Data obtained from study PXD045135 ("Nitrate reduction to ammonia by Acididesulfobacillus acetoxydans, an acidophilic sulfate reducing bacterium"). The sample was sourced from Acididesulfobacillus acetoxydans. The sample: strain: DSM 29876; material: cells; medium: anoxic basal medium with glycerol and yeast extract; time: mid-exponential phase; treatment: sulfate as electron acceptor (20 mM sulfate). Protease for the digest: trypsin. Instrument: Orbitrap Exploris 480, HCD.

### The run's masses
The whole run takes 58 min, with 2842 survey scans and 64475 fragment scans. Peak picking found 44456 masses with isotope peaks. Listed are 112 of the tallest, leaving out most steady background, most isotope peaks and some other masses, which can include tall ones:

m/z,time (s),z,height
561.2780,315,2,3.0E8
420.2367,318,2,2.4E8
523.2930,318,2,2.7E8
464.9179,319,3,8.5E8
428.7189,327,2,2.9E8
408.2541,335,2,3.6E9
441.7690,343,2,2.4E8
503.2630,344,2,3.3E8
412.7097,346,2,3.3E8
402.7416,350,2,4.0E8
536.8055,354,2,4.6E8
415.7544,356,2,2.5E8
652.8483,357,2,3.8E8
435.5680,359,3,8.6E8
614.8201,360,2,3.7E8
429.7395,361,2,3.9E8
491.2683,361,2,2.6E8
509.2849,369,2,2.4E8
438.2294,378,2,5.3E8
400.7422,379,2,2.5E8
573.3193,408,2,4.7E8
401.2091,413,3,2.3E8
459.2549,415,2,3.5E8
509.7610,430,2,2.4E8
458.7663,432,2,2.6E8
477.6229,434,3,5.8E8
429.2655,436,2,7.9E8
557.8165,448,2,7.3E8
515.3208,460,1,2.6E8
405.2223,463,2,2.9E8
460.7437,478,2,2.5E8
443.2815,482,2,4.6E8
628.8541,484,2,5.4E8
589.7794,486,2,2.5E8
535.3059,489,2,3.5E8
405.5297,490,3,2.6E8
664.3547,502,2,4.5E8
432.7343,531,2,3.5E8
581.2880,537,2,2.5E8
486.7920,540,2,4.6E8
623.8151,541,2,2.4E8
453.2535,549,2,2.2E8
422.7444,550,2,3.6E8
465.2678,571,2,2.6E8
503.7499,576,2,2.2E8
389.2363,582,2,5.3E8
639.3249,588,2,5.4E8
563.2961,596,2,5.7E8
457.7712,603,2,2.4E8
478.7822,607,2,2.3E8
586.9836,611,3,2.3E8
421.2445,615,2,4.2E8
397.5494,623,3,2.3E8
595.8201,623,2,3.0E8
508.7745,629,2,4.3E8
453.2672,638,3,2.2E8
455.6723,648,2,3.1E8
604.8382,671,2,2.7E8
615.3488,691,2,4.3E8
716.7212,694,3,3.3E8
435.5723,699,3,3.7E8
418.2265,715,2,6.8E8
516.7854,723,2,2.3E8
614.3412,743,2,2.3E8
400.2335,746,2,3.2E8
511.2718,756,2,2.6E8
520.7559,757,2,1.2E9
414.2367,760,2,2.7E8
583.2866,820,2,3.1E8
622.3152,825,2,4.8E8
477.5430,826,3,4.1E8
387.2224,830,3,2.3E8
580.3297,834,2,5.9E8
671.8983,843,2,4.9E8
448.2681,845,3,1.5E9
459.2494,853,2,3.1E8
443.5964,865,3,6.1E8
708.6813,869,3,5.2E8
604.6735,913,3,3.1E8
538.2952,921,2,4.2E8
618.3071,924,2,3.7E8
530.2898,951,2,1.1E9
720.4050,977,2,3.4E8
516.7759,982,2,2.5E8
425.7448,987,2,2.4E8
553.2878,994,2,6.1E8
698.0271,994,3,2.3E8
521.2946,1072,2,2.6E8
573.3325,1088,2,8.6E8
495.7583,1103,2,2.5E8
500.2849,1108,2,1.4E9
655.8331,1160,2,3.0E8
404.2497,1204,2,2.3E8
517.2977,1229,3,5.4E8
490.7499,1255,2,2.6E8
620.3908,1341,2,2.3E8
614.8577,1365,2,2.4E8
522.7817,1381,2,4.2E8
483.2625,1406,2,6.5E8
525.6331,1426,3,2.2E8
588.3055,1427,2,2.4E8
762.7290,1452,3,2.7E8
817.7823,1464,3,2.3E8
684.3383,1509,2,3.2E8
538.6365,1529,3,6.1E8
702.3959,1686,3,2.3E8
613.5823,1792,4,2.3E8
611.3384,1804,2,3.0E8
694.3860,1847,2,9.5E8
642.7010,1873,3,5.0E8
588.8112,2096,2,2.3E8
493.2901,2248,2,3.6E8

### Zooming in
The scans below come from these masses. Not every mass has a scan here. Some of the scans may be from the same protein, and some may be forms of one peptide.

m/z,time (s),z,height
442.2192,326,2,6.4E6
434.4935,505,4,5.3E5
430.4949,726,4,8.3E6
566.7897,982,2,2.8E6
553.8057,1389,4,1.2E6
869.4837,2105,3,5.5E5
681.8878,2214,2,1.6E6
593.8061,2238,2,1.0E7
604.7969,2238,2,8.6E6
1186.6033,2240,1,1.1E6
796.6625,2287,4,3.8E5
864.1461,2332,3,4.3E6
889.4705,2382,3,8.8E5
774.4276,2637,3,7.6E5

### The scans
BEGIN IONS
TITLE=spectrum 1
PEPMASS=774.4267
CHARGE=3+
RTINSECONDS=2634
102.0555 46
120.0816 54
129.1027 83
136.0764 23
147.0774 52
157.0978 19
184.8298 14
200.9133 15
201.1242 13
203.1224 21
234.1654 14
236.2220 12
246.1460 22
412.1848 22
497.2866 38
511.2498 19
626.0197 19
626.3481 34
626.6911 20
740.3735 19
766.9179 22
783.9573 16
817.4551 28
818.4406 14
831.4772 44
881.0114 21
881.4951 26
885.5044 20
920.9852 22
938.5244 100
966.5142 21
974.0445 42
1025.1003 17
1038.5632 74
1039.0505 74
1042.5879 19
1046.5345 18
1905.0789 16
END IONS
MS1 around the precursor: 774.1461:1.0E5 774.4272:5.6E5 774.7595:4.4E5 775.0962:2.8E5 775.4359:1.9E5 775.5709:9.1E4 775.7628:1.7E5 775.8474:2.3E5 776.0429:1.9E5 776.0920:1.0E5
Putative peptide: NPEAVKLVQRNIADLVDAEVGA, 90%
Fragment matches: imm E 102.06, y2+ 147.08, y3+ 246.15, b4+ 412.18, b5+ 511.25, b15++ 831.48, b16++ 881.01, b17++ 938.52, b18++ 974.04, b19++ 1038.56

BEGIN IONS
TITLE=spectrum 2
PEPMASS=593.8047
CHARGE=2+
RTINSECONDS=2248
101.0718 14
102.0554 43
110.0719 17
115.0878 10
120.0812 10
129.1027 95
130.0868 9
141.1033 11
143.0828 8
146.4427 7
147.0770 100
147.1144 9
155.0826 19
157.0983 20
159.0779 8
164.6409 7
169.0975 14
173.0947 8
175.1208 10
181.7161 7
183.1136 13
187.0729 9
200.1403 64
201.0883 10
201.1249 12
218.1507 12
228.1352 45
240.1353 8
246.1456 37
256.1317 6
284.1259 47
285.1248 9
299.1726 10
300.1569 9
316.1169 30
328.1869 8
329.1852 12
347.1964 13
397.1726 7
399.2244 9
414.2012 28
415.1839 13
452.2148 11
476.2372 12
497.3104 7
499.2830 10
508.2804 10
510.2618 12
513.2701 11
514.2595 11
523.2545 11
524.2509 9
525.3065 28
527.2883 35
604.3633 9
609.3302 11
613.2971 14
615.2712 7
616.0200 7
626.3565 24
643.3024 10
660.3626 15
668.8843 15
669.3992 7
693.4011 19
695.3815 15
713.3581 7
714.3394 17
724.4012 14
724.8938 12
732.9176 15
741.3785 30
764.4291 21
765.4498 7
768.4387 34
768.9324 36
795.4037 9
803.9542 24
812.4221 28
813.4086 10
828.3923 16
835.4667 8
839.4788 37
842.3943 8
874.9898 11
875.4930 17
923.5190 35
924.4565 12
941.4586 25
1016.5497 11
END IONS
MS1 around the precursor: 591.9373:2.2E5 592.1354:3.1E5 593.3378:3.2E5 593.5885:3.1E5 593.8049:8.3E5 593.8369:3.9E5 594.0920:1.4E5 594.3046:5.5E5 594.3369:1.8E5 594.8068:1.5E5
Putative peptide: NIADLVDAEVGA, 99%
Fragment matches: imm E 102.06, y2+ 147.08, a2+ 200.14, b2+ 228.14, y3+ 246.15, b3+ 299.17, internal IAD 300.16, internal DAE 316.12, internal DLV 328.19, b4-NH3+ 397.17, internal ADLV 399.22, b4+ 414.20, internal VDAE 415.18, b5-NH3+ 510.26, b5+ 527.29, b6-NH3+ 609.33, b6+ 626.36, b7+ 741.38, b8-NH3+ 795.40, b8+ 812.42, b9+ 941.46
Probably co-isolated: KIPGEPAAAAQELVRLLHEEAK, 4+, precursor 593.34. Ions: y1+ 147.11, y2+ 218.15, y3+ 347.20, y4+ 476.24, b5+ 525.31, y5+ 613.30, b8+ 764.43, b9+ 835.47

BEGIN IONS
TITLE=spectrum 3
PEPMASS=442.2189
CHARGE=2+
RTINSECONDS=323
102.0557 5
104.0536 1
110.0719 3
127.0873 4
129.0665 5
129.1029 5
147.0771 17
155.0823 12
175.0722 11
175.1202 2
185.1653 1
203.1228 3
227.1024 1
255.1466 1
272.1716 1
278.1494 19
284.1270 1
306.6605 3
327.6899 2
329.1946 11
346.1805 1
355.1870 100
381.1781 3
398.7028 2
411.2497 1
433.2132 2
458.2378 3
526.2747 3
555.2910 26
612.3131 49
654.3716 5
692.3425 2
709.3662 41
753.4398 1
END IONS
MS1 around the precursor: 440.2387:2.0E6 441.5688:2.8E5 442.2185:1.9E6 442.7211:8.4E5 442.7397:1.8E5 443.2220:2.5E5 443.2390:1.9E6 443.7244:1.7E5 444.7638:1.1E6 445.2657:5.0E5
Putative peptide: SSPGPEGPR, 99%
Fragment matches: imm E 102.06, internal PG-CO 127.09, a2+ 147.08, internal PG 155.08, b2+ 175.07, y1+ 175.12, internal PE 227.10, y2-NH3+ 255.15, y2+ 272.17, y5++ 278.15, internal GPE 284.13, y6++ 306.66, y3+ 329.19, y7-H2O++ 346.18, y7++ 355.19, internal PGPE 381.18, y8++ 398.70, p-H2O++ 433.21, y4+ 458.24, y5+ 555.29, y6+ 612.31, y7-NH3+ 692.34, y7+ 709.37

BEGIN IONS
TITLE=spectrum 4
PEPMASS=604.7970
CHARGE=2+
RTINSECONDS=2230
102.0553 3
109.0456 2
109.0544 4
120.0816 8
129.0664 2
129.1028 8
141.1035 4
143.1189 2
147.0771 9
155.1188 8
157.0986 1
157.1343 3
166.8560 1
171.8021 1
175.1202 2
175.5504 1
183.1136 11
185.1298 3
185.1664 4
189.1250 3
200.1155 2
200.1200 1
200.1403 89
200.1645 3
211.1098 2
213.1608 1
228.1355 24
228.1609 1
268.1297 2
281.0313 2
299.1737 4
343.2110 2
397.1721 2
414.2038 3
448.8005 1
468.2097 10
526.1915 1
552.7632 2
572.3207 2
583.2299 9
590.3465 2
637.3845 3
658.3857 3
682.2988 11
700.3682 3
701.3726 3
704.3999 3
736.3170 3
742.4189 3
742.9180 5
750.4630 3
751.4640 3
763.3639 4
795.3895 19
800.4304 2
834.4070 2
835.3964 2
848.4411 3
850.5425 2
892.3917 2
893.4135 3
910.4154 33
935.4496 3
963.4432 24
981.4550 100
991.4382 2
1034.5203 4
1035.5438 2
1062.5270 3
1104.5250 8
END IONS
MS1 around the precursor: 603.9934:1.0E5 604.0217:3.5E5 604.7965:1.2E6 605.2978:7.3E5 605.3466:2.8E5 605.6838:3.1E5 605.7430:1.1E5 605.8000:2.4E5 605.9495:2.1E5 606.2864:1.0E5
Compared with scan 2, this peptide measures about 21.98 Da heavier. The peaks in common include that scan's b2+, b3+, b4+ and y2+. Shifted by that mass: scan 2's b9+ to 963.44.
Putative peptide: NIADLVDAEVGA, carrying a sodium ion in place of a proton (+21.982 Da) at an undetermined site, 90%
Fragment matches: y2-H2O+ 129.07, internal VG-CO 129.10, y2+ 147.08, internal VG 157.10, internal IA-CO 157.13, internal IA 185.13, internal LV-CO 185.17, a2+ 200.14, b2-NH3+ 211.11, internal LV 213.16, b2+ 228.14, b3+ 299.17, y4+ 397.17, b4+ 414.20, y5+ 468.21, y6+ 583.23, y7+ 682.30, y8+ 795.39, y9+ 910.42, a9+ 935.45, b9+ 963.44, y10+ 981.46

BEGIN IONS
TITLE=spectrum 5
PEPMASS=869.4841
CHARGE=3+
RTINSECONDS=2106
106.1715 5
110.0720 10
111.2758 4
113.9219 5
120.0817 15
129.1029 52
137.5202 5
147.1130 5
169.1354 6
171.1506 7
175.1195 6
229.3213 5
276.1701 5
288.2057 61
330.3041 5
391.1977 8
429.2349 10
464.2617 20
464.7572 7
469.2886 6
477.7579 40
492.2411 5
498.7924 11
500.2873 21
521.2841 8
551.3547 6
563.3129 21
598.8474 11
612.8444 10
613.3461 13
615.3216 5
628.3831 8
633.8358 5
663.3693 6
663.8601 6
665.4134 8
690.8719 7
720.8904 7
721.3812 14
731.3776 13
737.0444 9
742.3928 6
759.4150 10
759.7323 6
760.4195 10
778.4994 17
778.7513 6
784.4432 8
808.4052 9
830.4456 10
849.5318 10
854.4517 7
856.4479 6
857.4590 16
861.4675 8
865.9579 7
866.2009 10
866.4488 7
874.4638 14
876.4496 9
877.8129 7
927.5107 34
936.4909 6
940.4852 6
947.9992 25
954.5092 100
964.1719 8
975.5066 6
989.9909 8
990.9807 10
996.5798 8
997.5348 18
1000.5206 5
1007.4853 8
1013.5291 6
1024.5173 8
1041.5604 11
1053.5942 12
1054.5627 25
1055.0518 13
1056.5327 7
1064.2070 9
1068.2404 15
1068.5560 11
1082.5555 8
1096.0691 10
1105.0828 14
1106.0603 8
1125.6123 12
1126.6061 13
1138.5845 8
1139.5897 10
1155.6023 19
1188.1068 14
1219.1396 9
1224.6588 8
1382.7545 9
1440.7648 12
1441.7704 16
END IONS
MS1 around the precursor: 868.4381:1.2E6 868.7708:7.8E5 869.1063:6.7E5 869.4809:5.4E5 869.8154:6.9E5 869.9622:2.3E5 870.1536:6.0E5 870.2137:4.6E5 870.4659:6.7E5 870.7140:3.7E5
Putative peptide: VVNRPVIAM[+15.9949]EVTDIVPPWNEAIK, 90%
Fragment matches: y1-H2O+ 129.10, y1+ 147.11, a2+ 171.15, y7++ 429.23, b4+ 469.29, y8++ 477.76, b9++ 498.79, b10++ 563.31, b11++ 612.84, b11++ isotope 613.35, b12++ 663.37, b6+ 665.41, b13++ 720.89, y6-H2O+ 742.39, b7+ 778.50, b8+ 849.53, y7+ 857.46, y8-H2O+ 936.49, y8+ 954.51, b9+ 996.58, y9+ 1053.59, b10+ 1125.61, b10+ isotope 1126.61, b20++ 1138.58, b11+ 1224.66, y12+ 1382.75, b13+ 1440.76, b13+ isotope 1441.77
Probably co-isolated: FKDKELDFSRIPAAEFVNTINNPAMKPDIR, 4+, precursor 869.96. Ions: y1+ 175.12, b2+ 276.17, y2+ 288.21, b3+ 391.20, y4+ 500.29, y5+ 628.38, b7+ 876.45, y8+ 927.51, y9+ 1041.56, y10+ 1155.60

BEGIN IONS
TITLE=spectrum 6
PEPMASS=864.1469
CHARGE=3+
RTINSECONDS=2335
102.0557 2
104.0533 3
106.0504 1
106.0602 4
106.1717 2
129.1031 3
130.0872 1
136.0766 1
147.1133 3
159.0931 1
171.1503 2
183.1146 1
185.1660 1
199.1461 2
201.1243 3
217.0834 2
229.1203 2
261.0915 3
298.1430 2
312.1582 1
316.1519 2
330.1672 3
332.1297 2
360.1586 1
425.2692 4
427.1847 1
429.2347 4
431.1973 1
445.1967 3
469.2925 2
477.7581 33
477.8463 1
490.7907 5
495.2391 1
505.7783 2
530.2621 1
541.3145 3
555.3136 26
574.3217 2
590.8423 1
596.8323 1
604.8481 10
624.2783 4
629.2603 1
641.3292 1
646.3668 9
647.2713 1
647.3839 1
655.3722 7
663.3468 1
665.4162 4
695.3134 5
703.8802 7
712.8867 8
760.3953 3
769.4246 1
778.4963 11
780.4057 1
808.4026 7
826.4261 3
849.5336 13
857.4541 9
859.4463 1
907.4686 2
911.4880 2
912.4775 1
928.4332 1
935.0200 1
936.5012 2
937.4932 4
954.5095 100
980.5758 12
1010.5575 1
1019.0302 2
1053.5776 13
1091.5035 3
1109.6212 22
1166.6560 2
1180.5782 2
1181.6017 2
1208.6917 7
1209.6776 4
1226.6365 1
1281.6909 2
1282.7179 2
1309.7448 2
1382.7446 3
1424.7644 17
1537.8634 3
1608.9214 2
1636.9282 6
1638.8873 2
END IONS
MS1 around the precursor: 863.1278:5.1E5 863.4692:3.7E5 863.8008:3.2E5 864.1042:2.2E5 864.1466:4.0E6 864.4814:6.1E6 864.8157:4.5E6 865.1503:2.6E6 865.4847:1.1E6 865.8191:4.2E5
Against scan 5, this peptide measures about 16.01 Da lighter. Recurring here: scan 5's b8+, y1+, y7+, y7++, y8+, y8++, y9+ and y12+. Moved by the same mass, divided by the ion's charge: that scan's b9+ to 980.58, b9++ to 490.79, b10+ to 1109.62, b10++ to 555.31, b11++ to 604.85.
Putative peptide: VVNRPVIAMEVTDIVPPWNEAIK, 99%
Fragment matches: imm E 102.06, imm M 104.05, y1-H2O+ 129.10, y1-NH3+ 130.09, y1+ 147.11, imm W 159.09, a2+ 171.15, internal VT-H2O 183.11, b2+ 199.15, internal VT 201.12, internal TD 217.08, internal EV 229.12, internal ME 261.09, internal VTD-H2O 298.14, internal EVT-H2O 312.16, internal VTD 316.15, internal EVT 330.17, internal AME 332.13, internal MEV 360.16, b8++ 425.27, y7++ 429.23, internal AMEV 431.20, internal EVTD 445.20, b4+ 469.29, y8++ 477.76, b9++ 490.79, internal PPWN 495.24, b10++ 555.31, y5+ 574.32, b11++ 604.85, internal PPWNE 624.28, b12-H2O++ 646.37, b12++ 655.37, b6+ 665.42, b13-H2O++ 703.88, b13++ 712.89, y6+ 760.40, b14++ 769.42, b7+ 778.50, b8+ 849.53, y7+ 857.45, y8-H2O+ 936.50, y8-NH3+ 937.49, y8+ 954.51, b9+ 980.58, y9+ 1053.58, b10+ 1109.62, y10+ 1166.66, b11+ 1208.69, y11+ 1281.69, b12+ 1309.74, y12+ 1382.74, b13+ 1424.76, b14+ 1537.86, a15+ 1608.92, b15+ 1636.93

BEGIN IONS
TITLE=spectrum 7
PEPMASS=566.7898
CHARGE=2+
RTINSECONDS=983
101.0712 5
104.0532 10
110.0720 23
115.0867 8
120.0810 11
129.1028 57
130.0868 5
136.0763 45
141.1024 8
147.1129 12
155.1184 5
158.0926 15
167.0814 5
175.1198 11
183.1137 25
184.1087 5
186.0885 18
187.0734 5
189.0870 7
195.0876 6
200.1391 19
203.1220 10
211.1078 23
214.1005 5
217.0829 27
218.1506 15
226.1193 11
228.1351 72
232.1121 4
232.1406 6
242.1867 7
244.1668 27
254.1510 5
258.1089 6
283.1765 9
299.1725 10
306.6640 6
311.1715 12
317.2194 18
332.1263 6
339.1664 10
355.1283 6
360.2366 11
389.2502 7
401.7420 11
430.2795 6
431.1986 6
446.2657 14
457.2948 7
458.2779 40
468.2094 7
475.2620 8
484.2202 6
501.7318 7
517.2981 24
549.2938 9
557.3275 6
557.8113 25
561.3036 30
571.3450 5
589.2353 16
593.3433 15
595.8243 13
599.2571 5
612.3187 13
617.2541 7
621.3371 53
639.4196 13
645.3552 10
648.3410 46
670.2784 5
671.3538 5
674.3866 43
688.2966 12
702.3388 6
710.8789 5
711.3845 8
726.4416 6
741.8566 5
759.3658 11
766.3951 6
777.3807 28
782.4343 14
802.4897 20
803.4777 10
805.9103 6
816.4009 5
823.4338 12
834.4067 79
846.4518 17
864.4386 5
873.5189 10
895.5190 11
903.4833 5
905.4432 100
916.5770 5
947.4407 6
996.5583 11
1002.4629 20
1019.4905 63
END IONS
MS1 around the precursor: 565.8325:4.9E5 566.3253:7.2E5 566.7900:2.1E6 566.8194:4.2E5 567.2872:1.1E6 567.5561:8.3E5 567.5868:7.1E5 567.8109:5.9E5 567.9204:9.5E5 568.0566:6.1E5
Putative peptide: INAGEMAEVAK, 99%
Fragment matches: imm M 104.05, y1-H2O+ 129.10, y1-NH3+ 130.09, y1+ 147.11, a2+ 200.14, b2-NH3+ 211.11, y2+ 218.15, b2+ 228.14, internal AGE 258.11, b3+ 299.17, y3+ 317.22, internal EMA 332.13, b4-NH3+ 339.17, internal MAEV 431.20, y4+ 446.27, b5-NH3+ 468.21, y10-NH3++ 501.73, y5+ 517.30, b6-NH3+ 599.26, y6+ 648.34, y7+ 777.38, y8-H2O+ 816.40, y8+ 834.41, y9+ 905.44, y10-NH3+ 1002.46, y10+ 1019.49
Probably co-isolated: RSTIYPQMVGHTIAVHDGRK, 4+, precursor 567.30. Ions: y3+ 360.24, y4+ 475.26, b5+ 621.34, y7+ 782.43, b7+ 846.45, y8+ 895.52, y9+ 996.56

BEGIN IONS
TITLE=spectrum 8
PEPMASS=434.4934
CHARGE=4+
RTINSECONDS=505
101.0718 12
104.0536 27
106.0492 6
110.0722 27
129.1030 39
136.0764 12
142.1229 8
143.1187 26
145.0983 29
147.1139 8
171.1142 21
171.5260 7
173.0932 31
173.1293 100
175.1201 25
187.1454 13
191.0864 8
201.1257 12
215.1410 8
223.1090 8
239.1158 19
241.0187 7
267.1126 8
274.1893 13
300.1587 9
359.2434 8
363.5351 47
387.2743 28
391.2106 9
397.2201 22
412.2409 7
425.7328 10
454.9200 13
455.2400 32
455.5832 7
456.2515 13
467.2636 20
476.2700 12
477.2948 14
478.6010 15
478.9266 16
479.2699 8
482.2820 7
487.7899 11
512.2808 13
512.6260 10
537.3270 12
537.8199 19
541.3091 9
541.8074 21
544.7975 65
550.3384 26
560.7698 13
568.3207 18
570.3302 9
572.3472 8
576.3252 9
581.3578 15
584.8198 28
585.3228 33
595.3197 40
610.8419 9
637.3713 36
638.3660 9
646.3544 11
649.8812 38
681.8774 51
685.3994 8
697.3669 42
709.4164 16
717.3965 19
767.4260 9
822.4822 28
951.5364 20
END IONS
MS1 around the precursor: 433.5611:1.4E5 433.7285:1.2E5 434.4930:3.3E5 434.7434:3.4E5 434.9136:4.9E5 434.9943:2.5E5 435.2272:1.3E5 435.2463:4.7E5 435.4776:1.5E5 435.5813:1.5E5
Putative peptide: SITAAAM[+15.9949]VHKHNVIAR, 99%
Fragment matches: imm M 104.05, imm H 110.07, a2+ 173.13, y1+ 175.12, b2+ 201.13, y3+ 359.24, y12+++ 454.92, y13+++ 478.60, y8-NH3++ 479.27, y8++ 487.79, y14+++ 512.28, y9++ 537.33, y5+ 572.35, y10++ 610.84, y11++ 646.35, y12-CH4SO++ 649.88, y12++ 681.88, y13-CH4SO++ 685.40, y6+ 709.42, y13++ 717.40
Probably co-isolated: LTHEGKSYLVR, 3+, precursor 434.91. Ions: b2+ 215.14, y2+ 274.19, y3+ 387.27, y4+ 550.34, y5+ 637.37, y8+ 951.54

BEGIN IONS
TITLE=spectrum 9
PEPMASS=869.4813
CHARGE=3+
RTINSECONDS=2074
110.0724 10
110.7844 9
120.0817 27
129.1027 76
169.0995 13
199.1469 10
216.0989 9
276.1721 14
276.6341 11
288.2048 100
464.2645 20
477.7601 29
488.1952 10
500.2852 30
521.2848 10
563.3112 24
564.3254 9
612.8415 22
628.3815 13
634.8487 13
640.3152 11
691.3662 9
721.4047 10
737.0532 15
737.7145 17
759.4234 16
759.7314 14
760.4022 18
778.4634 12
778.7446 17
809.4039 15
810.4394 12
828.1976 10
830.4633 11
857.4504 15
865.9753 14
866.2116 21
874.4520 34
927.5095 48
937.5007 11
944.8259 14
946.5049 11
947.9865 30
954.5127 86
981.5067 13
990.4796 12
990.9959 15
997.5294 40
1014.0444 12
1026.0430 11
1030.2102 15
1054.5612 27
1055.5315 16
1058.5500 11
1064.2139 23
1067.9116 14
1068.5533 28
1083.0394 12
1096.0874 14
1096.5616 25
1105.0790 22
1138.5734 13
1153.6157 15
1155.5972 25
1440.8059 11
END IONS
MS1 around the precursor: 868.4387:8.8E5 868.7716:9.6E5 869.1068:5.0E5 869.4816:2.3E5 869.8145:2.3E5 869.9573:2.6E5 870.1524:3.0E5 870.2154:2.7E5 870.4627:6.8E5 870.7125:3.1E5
Same precursor as scan 5. Shared peaks include scan 5's b10++, b11++, b20++, y7+, y8+ and y8++.
Putative peptide: VVNRPVIAM[+15.9949]EVTDIVPPWNEAIK, 90%
Fragment matches: y1-H2O+ 129.10, b2+ 199.15, y8++ 477.76, b10++ 563.31, b11++ 612.84, y6+ 760.40, y7+ 857.45, y8-NH3+ 937.50, y8+ 954.51, b20++ 1138.57
Probably co-isolated: FKDKELDFSRIPAAEFVNTINNPAMKPDIR, 4+, precursor 869.96. Ions: b2+ 276.17, y2+ 288.20, y4+ 500.29, y5+ 628.38, y6+ 759.42, y7+ 830.46, y8+ 927.51, y10+ 1155.60

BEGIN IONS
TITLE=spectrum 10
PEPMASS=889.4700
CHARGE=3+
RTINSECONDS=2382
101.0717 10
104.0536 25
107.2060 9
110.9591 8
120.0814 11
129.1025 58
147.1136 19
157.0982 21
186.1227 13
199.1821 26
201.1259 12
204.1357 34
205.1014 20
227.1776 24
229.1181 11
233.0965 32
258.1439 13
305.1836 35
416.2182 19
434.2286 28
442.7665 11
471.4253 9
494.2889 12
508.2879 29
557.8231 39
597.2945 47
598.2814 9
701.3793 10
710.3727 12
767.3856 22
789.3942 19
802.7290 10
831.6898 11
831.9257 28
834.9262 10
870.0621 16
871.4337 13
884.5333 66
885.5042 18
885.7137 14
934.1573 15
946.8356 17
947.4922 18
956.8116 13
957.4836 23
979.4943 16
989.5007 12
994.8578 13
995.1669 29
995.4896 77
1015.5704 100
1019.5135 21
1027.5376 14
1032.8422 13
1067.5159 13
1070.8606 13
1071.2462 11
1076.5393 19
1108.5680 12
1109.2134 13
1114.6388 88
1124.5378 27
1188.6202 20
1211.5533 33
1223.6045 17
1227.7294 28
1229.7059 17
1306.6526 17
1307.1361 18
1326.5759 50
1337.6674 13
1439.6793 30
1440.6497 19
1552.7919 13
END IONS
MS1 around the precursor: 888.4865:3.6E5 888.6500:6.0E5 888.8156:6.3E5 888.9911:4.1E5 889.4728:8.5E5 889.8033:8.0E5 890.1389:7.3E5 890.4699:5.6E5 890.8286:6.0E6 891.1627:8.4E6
Putative peptide: LIVKDFPAMVIIDSEGNNLYETGK, 99%
Fragment matches: imm M 104.05, imm F 120.08, y1-H2O+ 129.10, y1+ 147.11, a2+ 199.18, internal ID-CO 201.13, y2+ 204.14, b2+ 227.18, internal ID 229.12, y3+ 305.18, y4-H2O+ 416.22, y4+ 434.23, b8++ 442.77, b9++ 508.29, b10++ 557.82, y5+ 597.29, y6+ 710.37, b8+ 884.53, y9+ 995.49, b9+ 1015.57, b20-NH3++ 1108.57, b10+ 1114.64, y10+ 1124.54, y11+ 1211.55, b22-NH3++ 1223.60, b11+ 1227.73, y12+ 1326.58, y13+ 1439.68

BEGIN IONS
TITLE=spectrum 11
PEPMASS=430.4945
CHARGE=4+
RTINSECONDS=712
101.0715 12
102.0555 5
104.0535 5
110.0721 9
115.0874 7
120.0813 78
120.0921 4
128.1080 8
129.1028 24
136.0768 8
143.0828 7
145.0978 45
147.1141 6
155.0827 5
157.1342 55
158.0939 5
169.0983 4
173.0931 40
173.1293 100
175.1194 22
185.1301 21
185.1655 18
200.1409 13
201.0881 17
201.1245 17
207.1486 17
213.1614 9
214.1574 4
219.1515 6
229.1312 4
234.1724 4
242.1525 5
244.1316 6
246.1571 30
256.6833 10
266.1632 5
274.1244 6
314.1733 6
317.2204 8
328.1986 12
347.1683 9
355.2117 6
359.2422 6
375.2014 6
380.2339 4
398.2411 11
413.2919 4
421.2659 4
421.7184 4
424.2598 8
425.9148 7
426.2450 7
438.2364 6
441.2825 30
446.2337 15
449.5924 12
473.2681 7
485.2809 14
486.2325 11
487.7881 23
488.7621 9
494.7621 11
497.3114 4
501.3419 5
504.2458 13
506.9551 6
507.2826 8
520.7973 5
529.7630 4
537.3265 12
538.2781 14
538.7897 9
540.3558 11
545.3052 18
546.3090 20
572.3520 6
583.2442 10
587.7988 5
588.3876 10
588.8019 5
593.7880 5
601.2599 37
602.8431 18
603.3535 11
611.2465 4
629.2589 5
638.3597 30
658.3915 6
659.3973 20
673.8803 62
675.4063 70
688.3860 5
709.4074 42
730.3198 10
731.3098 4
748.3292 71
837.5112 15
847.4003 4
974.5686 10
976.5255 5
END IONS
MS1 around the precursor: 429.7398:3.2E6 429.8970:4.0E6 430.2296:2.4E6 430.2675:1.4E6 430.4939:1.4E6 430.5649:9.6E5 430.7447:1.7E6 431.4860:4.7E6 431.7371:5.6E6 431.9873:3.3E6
Against scan 8, this peptide measures about 16.00 Da lighter. Shared peaks include that scan's b2+, y1+, y3+, y5+, y6+, y8++ and y9++. Shifted by that mass, divided by the ion's charge: that scan's y10++ to 602.84, y11++ to 638.36, y12++ to 673.88, y12+++ to 449.59, y13+++ to 473.27.
Putative peptide: SITAAAMVHKHNVIAR, 99%
Fragment matches: imm M 104.05, imm H 110.07, y1-NH3+ 158.09, a2+ 173.13, y1+ 175.12, b2+ 201.12, y2-NH3+ 229.13, internal TAA 244.13, y2+ 246.16, internal AAM 274.12, y6++ 355.21, y3+ 359.24, internal NVIA 398.24, y11+++ 425.91, y11+++ isotope 426.25, y4-NH3+ 441.28, y12+++ 449.59, y13+++ 473.27, y8++ 487.79, y14+++ 506.96, y9++ 537.33, y5+ 572.35, y10++ 602.84, y11++ 638.36, y12++ 673.88, y6+ 709.41, y7+ 837.51, y8+ 974.57
Probably co-isolated: AEIVVGDR, 2+, precursor 429.74. Ions: b2+ 201.09, b3+ 314.17, y3+ 347.17, y5+ 545.31, y6+ 658.39

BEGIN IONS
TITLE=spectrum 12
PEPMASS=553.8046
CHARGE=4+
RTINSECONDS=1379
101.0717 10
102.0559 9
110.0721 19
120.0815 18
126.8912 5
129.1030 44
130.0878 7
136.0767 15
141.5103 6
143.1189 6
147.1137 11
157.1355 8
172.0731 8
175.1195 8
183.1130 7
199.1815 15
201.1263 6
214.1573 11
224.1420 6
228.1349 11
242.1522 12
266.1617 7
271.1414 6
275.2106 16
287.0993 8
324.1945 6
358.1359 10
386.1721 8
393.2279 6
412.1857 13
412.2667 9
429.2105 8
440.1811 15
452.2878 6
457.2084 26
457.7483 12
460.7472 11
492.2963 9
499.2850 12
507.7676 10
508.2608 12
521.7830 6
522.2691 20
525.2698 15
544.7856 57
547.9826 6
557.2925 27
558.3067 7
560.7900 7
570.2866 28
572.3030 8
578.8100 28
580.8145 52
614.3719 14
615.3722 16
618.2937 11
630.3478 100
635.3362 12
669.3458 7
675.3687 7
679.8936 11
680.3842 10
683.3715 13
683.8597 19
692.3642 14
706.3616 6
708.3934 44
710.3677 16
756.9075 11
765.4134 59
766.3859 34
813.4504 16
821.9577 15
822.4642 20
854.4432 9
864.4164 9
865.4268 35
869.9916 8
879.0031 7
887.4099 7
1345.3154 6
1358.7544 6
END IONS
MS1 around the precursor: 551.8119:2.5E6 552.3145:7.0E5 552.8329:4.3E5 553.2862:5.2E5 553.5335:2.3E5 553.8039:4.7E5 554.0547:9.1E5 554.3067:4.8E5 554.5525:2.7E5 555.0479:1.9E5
Putative peptide: AGDNVLINGVVYTARDAAHKK, 99%
Fragment matches: a2+ 101.07, imm H 110.07, y1-H2O+ 129.10, y1-NH3+ 130.09, imm Y 136.08, y1+ 147.11, internal NG 172.07, internal IN 228.13, y4++ 242.15, internal HK 266.16, internal NGV 271.14, y2+ 275.21, internal GDN 287.10, b4+ 358.14, y3+ 412.27, a5+ 429.21, b5-NH3+ 440.18, b5+ 457.21, y9++ 499.29, b6+ 570.29, y10-NH3++ 572.30, y10++ 580.81, y11++ 630.35, y12++ 679.89, b7+ 683.37, y13++ 708.39, y14-NH3++ 756.91, y14++ 765.41, y15-NH3++ 813.45, y15++ 821.96, y15++ isotope 822.46, b9+ 854.44, y16-NH3++ 869.99, y12+ 1358.75

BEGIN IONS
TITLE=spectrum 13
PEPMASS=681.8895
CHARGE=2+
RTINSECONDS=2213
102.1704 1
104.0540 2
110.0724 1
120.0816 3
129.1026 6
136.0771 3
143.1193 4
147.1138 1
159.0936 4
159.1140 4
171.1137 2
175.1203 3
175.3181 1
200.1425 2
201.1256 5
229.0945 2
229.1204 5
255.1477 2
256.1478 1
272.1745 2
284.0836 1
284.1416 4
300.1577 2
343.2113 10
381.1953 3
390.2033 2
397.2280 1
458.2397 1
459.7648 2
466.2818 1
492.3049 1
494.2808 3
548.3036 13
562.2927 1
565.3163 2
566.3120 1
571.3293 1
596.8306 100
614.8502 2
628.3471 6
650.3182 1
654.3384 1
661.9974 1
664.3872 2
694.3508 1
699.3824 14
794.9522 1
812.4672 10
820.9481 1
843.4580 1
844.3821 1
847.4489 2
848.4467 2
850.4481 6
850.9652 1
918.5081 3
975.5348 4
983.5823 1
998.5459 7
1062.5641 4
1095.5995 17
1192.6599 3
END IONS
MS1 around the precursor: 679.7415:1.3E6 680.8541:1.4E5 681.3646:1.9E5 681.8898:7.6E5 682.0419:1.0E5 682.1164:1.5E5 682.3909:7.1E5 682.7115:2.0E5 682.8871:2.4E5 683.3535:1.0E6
Putative peptide: GLPPWIAGLDAPR, 90%
Fragment matches: a2+ 143.12, imm W 159.09, b2+ 171.11, y1+ 175.12, internal LD-CO 201.13, internal LD 229.12, y2-NH3+ 255.15, internal PW-CO 256.15, y2+ 272.17, internal PW 284.14, internal LDA 300.16, y3+ 343.21, internal PPW 381.20, internal PWI 397.23, y4+ 458.24, internal LPPW 494.28, y10++ 548.30, internal PPWIA 565.32, y5+ 571.33, y11++ 596.83, y6+ 628.35, b6+ 664.39, y7+ 699.38, y8+ 812.47, y9+ 998.55, y10+ 1095.60, y11+ 1192.66

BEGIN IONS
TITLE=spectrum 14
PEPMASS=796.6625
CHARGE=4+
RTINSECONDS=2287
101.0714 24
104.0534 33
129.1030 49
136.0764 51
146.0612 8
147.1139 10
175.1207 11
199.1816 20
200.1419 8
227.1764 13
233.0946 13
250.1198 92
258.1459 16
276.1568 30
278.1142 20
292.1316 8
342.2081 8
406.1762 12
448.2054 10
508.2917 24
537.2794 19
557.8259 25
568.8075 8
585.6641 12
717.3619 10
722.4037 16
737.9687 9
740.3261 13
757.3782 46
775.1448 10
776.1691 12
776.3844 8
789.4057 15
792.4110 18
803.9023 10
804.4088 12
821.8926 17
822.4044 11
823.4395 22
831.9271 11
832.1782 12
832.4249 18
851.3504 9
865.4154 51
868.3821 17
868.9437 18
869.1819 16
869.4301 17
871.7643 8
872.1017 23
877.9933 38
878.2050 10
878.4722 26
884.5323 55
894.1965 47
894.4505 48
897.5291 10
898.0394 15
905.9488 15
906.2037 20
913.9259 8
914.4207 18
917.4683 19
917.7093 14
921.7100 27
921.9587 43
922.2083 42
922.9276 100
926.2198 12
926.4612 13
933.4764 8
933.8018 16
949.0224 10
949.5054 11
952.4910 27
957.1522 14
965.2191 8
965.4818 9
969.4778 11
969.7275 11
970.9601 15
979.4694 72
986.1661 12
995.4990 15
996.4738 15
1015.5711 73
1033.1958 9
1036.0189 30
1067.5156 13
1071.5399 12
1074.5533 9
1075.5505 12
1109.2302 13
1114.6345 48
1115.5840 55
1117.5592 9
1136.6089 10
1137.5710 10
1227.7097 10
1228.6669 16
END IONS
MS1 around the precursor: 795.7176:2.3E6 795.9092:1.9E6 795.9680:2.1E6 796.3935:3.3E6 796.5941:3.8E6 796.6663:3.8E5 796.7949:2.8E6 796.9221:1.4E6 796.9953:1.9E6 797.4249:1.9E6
Putative peptide: unassigned

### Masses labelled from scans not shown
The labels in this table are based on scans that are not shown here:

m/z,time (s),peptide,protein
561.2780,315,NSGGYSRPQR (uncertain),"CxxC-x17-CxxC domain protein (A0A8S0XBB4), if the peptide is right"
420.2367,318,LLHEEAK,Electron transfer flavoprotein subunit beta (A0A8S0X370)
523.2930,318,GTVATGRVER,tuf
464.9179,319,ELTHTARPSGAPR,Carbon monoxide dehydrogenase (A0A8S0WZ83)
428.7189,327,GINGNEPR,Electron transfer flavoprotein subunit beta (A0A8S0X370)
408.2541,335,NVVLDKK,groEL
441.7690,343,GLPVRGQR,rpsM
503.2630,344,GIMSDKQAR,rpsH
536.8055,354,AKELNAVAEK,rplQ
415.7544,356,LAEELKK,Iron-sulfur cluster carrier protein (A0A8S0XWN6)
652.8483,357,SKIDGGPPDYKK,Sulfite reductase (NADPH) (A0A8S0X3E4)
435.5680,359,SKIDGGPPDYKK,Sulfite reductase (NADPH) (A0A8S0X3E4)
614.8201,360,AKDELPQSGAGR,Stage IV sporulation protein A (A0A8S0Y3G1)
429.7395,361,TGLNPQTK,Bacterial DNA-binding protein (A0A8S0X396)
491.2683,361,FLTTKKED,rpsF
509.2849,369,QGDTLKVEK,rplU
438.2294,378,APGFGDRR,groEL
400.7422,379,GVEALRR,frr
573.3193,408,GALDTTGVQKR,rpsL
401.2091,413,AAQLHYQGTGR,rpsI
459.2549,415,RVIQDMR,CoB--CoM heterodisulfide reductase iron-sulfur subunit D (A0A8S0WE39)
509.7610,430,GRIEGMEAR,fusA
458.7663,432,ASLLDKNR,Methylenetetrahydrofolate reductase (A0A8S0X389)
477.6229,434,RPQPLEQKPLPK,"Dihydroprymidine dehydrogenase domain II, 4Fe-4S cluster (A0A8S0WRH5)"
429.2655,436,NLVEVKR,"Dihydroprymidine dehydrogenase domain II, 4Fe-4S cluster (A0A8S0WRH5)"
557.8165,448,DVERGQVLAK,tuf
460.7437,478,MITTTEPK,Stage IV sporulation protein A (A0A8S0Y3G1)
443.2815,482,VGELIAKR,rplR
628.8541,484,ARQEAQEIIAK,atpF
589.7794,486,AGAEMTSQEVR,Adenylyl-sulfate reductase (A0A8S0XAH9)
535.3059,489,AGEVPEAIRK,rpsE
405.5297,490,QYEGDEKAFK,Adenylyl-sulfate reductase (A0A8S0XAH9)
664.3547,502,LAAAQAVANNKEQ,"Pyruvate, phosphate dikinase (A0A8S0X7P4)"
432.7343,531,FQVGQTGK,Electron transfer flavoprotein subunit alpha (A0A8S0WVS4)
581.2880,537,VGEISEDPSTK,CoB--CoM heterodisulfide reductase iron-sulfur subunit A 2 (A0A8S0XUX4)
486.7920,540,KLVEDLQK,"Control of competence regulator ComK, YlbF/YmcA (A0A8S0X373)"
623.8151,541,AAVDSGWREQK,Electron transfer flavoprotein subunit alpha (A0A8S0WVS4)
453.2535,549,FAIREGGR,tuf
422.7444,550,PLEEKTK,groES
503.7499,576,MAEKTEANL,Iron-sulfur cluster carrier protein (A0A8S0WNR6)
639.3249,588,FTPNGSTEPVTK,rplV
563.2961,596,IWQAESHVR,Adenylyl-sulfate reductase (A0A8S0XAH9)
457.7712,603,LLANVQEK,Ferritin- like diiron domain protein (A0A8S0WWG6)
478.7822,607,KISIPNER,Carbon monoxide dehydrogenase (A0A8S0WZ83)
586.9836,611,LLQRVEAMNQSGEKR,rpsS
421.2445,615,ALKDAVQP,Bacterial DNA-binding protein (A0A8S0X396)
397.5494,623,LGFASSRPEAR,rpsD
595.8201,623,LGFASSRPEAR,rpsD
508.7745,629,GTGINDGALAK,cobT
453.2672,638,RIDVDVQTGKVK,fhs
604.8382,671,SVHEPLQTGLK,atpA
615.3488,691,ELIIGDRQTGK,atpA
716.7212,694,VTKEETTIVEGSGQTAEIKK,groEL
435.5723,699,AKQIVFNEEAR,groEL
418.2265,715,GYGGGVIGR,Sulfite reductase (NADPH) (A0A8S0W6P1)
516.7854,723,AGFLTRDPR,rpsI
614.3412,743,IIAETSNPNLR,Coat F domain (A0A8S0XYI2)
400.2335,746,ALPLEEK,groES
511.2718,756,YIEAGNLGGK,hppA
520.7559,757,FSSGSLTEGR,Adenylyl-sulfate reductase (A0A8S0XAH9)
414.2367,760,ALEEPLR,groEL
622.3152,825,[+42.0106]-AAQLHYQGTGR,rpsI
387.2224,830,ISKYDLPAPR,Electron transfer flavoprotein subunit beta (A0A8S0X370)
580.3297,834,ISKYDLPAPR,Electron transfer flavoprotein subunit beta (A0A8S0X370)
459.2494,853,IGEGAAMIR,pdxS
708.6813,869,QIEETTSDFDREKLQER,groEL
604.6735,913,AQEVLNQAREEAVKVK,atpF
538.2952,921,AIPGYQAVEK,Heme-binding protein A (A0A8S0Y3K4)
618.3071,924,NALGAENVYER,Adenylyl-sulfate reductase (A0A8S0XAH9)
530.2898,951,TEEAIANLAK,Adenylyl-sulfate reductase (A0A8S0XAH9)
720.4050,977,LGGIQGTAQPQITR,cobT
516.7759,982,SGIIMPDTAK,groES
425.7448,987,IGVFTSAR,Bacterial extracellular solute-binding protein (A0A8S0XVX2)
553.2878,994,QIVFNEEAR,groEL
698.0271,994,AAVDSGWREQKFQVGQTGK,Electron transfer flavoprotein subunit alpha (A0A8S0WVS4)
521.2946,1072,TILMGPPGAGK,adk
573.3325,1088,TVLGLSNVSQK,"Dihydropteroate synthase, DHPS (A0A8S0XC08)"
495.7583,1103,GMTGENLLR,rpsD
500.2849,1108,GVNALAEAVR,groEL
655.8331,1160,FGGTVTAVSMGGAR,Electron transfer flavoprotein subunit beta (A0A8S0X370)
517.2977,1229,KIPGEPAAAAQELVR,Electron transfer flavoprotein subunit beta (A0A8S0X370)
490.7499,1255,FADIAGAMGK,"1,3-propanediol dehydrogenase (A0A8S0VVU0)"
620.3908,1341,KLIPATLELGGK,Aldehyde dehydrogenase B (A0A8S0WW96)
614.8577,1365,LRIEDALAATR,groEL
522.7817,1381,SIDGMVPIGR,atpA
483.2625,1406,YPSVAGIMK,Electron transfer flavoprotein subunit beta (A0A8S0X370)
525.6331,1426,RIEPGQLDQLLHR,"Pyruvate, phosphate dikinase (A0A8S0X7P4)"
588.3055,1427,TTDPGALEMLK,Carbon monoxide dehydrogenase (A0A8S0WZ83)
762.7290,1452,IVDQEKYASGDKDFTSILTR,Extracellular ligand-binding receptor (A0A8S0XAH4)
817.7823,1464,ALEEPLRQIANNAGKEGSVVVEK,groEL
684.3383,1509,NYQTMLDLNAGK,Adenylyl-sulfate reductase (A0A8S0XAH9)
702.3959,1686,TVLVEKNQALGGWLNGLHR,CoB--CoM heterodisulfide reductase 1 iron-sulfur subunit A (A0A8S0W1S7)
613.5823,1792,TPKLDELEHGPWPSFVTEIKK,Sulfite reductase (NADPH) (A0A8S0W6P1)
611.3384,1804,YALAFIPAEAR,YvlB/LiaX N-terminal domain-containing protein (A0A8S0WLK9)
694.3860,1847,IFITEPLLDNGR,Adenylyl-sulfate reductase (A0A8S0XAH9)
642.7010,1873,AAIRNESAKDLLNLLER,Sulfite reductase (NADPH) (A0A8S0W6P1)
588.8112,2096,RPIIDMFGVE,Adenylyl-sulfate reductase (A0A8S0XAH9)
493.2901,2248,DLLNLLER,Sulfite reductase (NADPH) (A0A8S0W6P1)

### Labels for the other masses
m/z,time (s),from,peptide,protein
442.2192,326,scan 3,SSPGPEGPR,Uncharacterized protein (A0A8S0X505)
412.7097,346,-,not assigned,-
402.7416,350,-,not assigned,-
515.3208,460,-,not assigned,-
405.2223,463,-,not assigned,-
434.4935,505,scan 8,SITAAAM[+15.9949]VHKHNVIAR,CO dehydrogenase/acetyl-CoA synthase delta subunit (A0A8S0Y3A1)
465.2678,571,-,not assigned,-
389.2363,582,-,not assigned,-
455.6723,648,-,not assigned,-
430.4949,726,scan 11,SITAAAMVHKHNVIAR,CO dehydrogenase/acetyl-CoA synthase delta subunit (A0A8S0Y3A1)
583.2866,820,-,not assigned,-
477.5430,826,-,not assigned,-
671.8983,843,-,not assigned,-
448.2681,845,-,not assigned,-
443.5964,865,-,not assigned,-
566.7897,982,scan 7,INAGEMAEVAK,Uncharacterized protein (A0A8S0X505)
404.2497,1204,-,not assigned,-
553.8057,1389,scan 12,AGDNVLINGVVYTARDAAHKK,Fumarate hydratase (A0A8S0W1L4)
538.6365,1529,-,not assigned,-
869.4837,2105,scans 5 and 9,VVNRPVIAM[+15.9949]EVTDIVPPWNEAIK,CO dehydrogenase/acetyl-CoA synthase delta subunit (A0A8S0Y3A1)
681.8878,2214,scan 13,GLPPWIAGLDAPR,Beta-lactamase superfamily domain protein (A0A8S0X7D2)
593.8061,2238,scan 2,NIADLVDAEVGA,CO dehydrogenase/acetyl-CoA synthase delta subunit (A0A8S0Y3A1)
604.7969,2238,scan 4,"NIADLVDAEVGA plus a sodium ion in place of a proton (+21.982 Da), site not determined",CO dehydrogenase/acetyl-CoA synthase delta subunit (A0A8S0Y3A1)
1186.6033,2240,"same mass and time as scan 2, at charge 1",NIADLVDAEVGA,CO dehydrogenase/acetyl-CoA synthase delta subunit (A0A8S0Y3A1)
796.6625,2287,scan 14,not assigned,-
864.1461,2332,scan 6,VVNRPVIAMEVTDIVPPWNEAIK,CO dehydrogenase/acetyl-CoA synthase delta subunit (A0A8S0Y3A1)
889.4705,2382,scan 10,LIVKDFPAMVIIDSEGNNLYETGK,Fumarate hydratase (A0A8S0W1L4)
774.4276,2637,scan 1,NPEAVKLVQRNIADLVDAEVGA,CO dehydrogenase/acetyl-CoA synthase delta subunit (A0A8S0Y3A1)

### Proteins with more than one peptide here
- Scans 1, 2, 4, 5, 6, 8, 9 and 11: 4 peptides of CO dehydrogenase/acetyl-CoA synthase delta subunit (DEACI_1301, A0A8S0Y3A1). These scans cover residues 50-72, 171-186 and 303-324 of its 324 residues.
- Scans 3 and 7: 2 peptides of Uncharacterized protein (DEACI_1894, A0A8S0X505). These scans cover residues 77-96 of its 147 residues.
- Scans 10 and 12: 2 peptides of Fumarate hydratase (DEACI_0124, A0A8S0W1L4). These scans cover residues 21-41 and 156-179 of its 185 residues.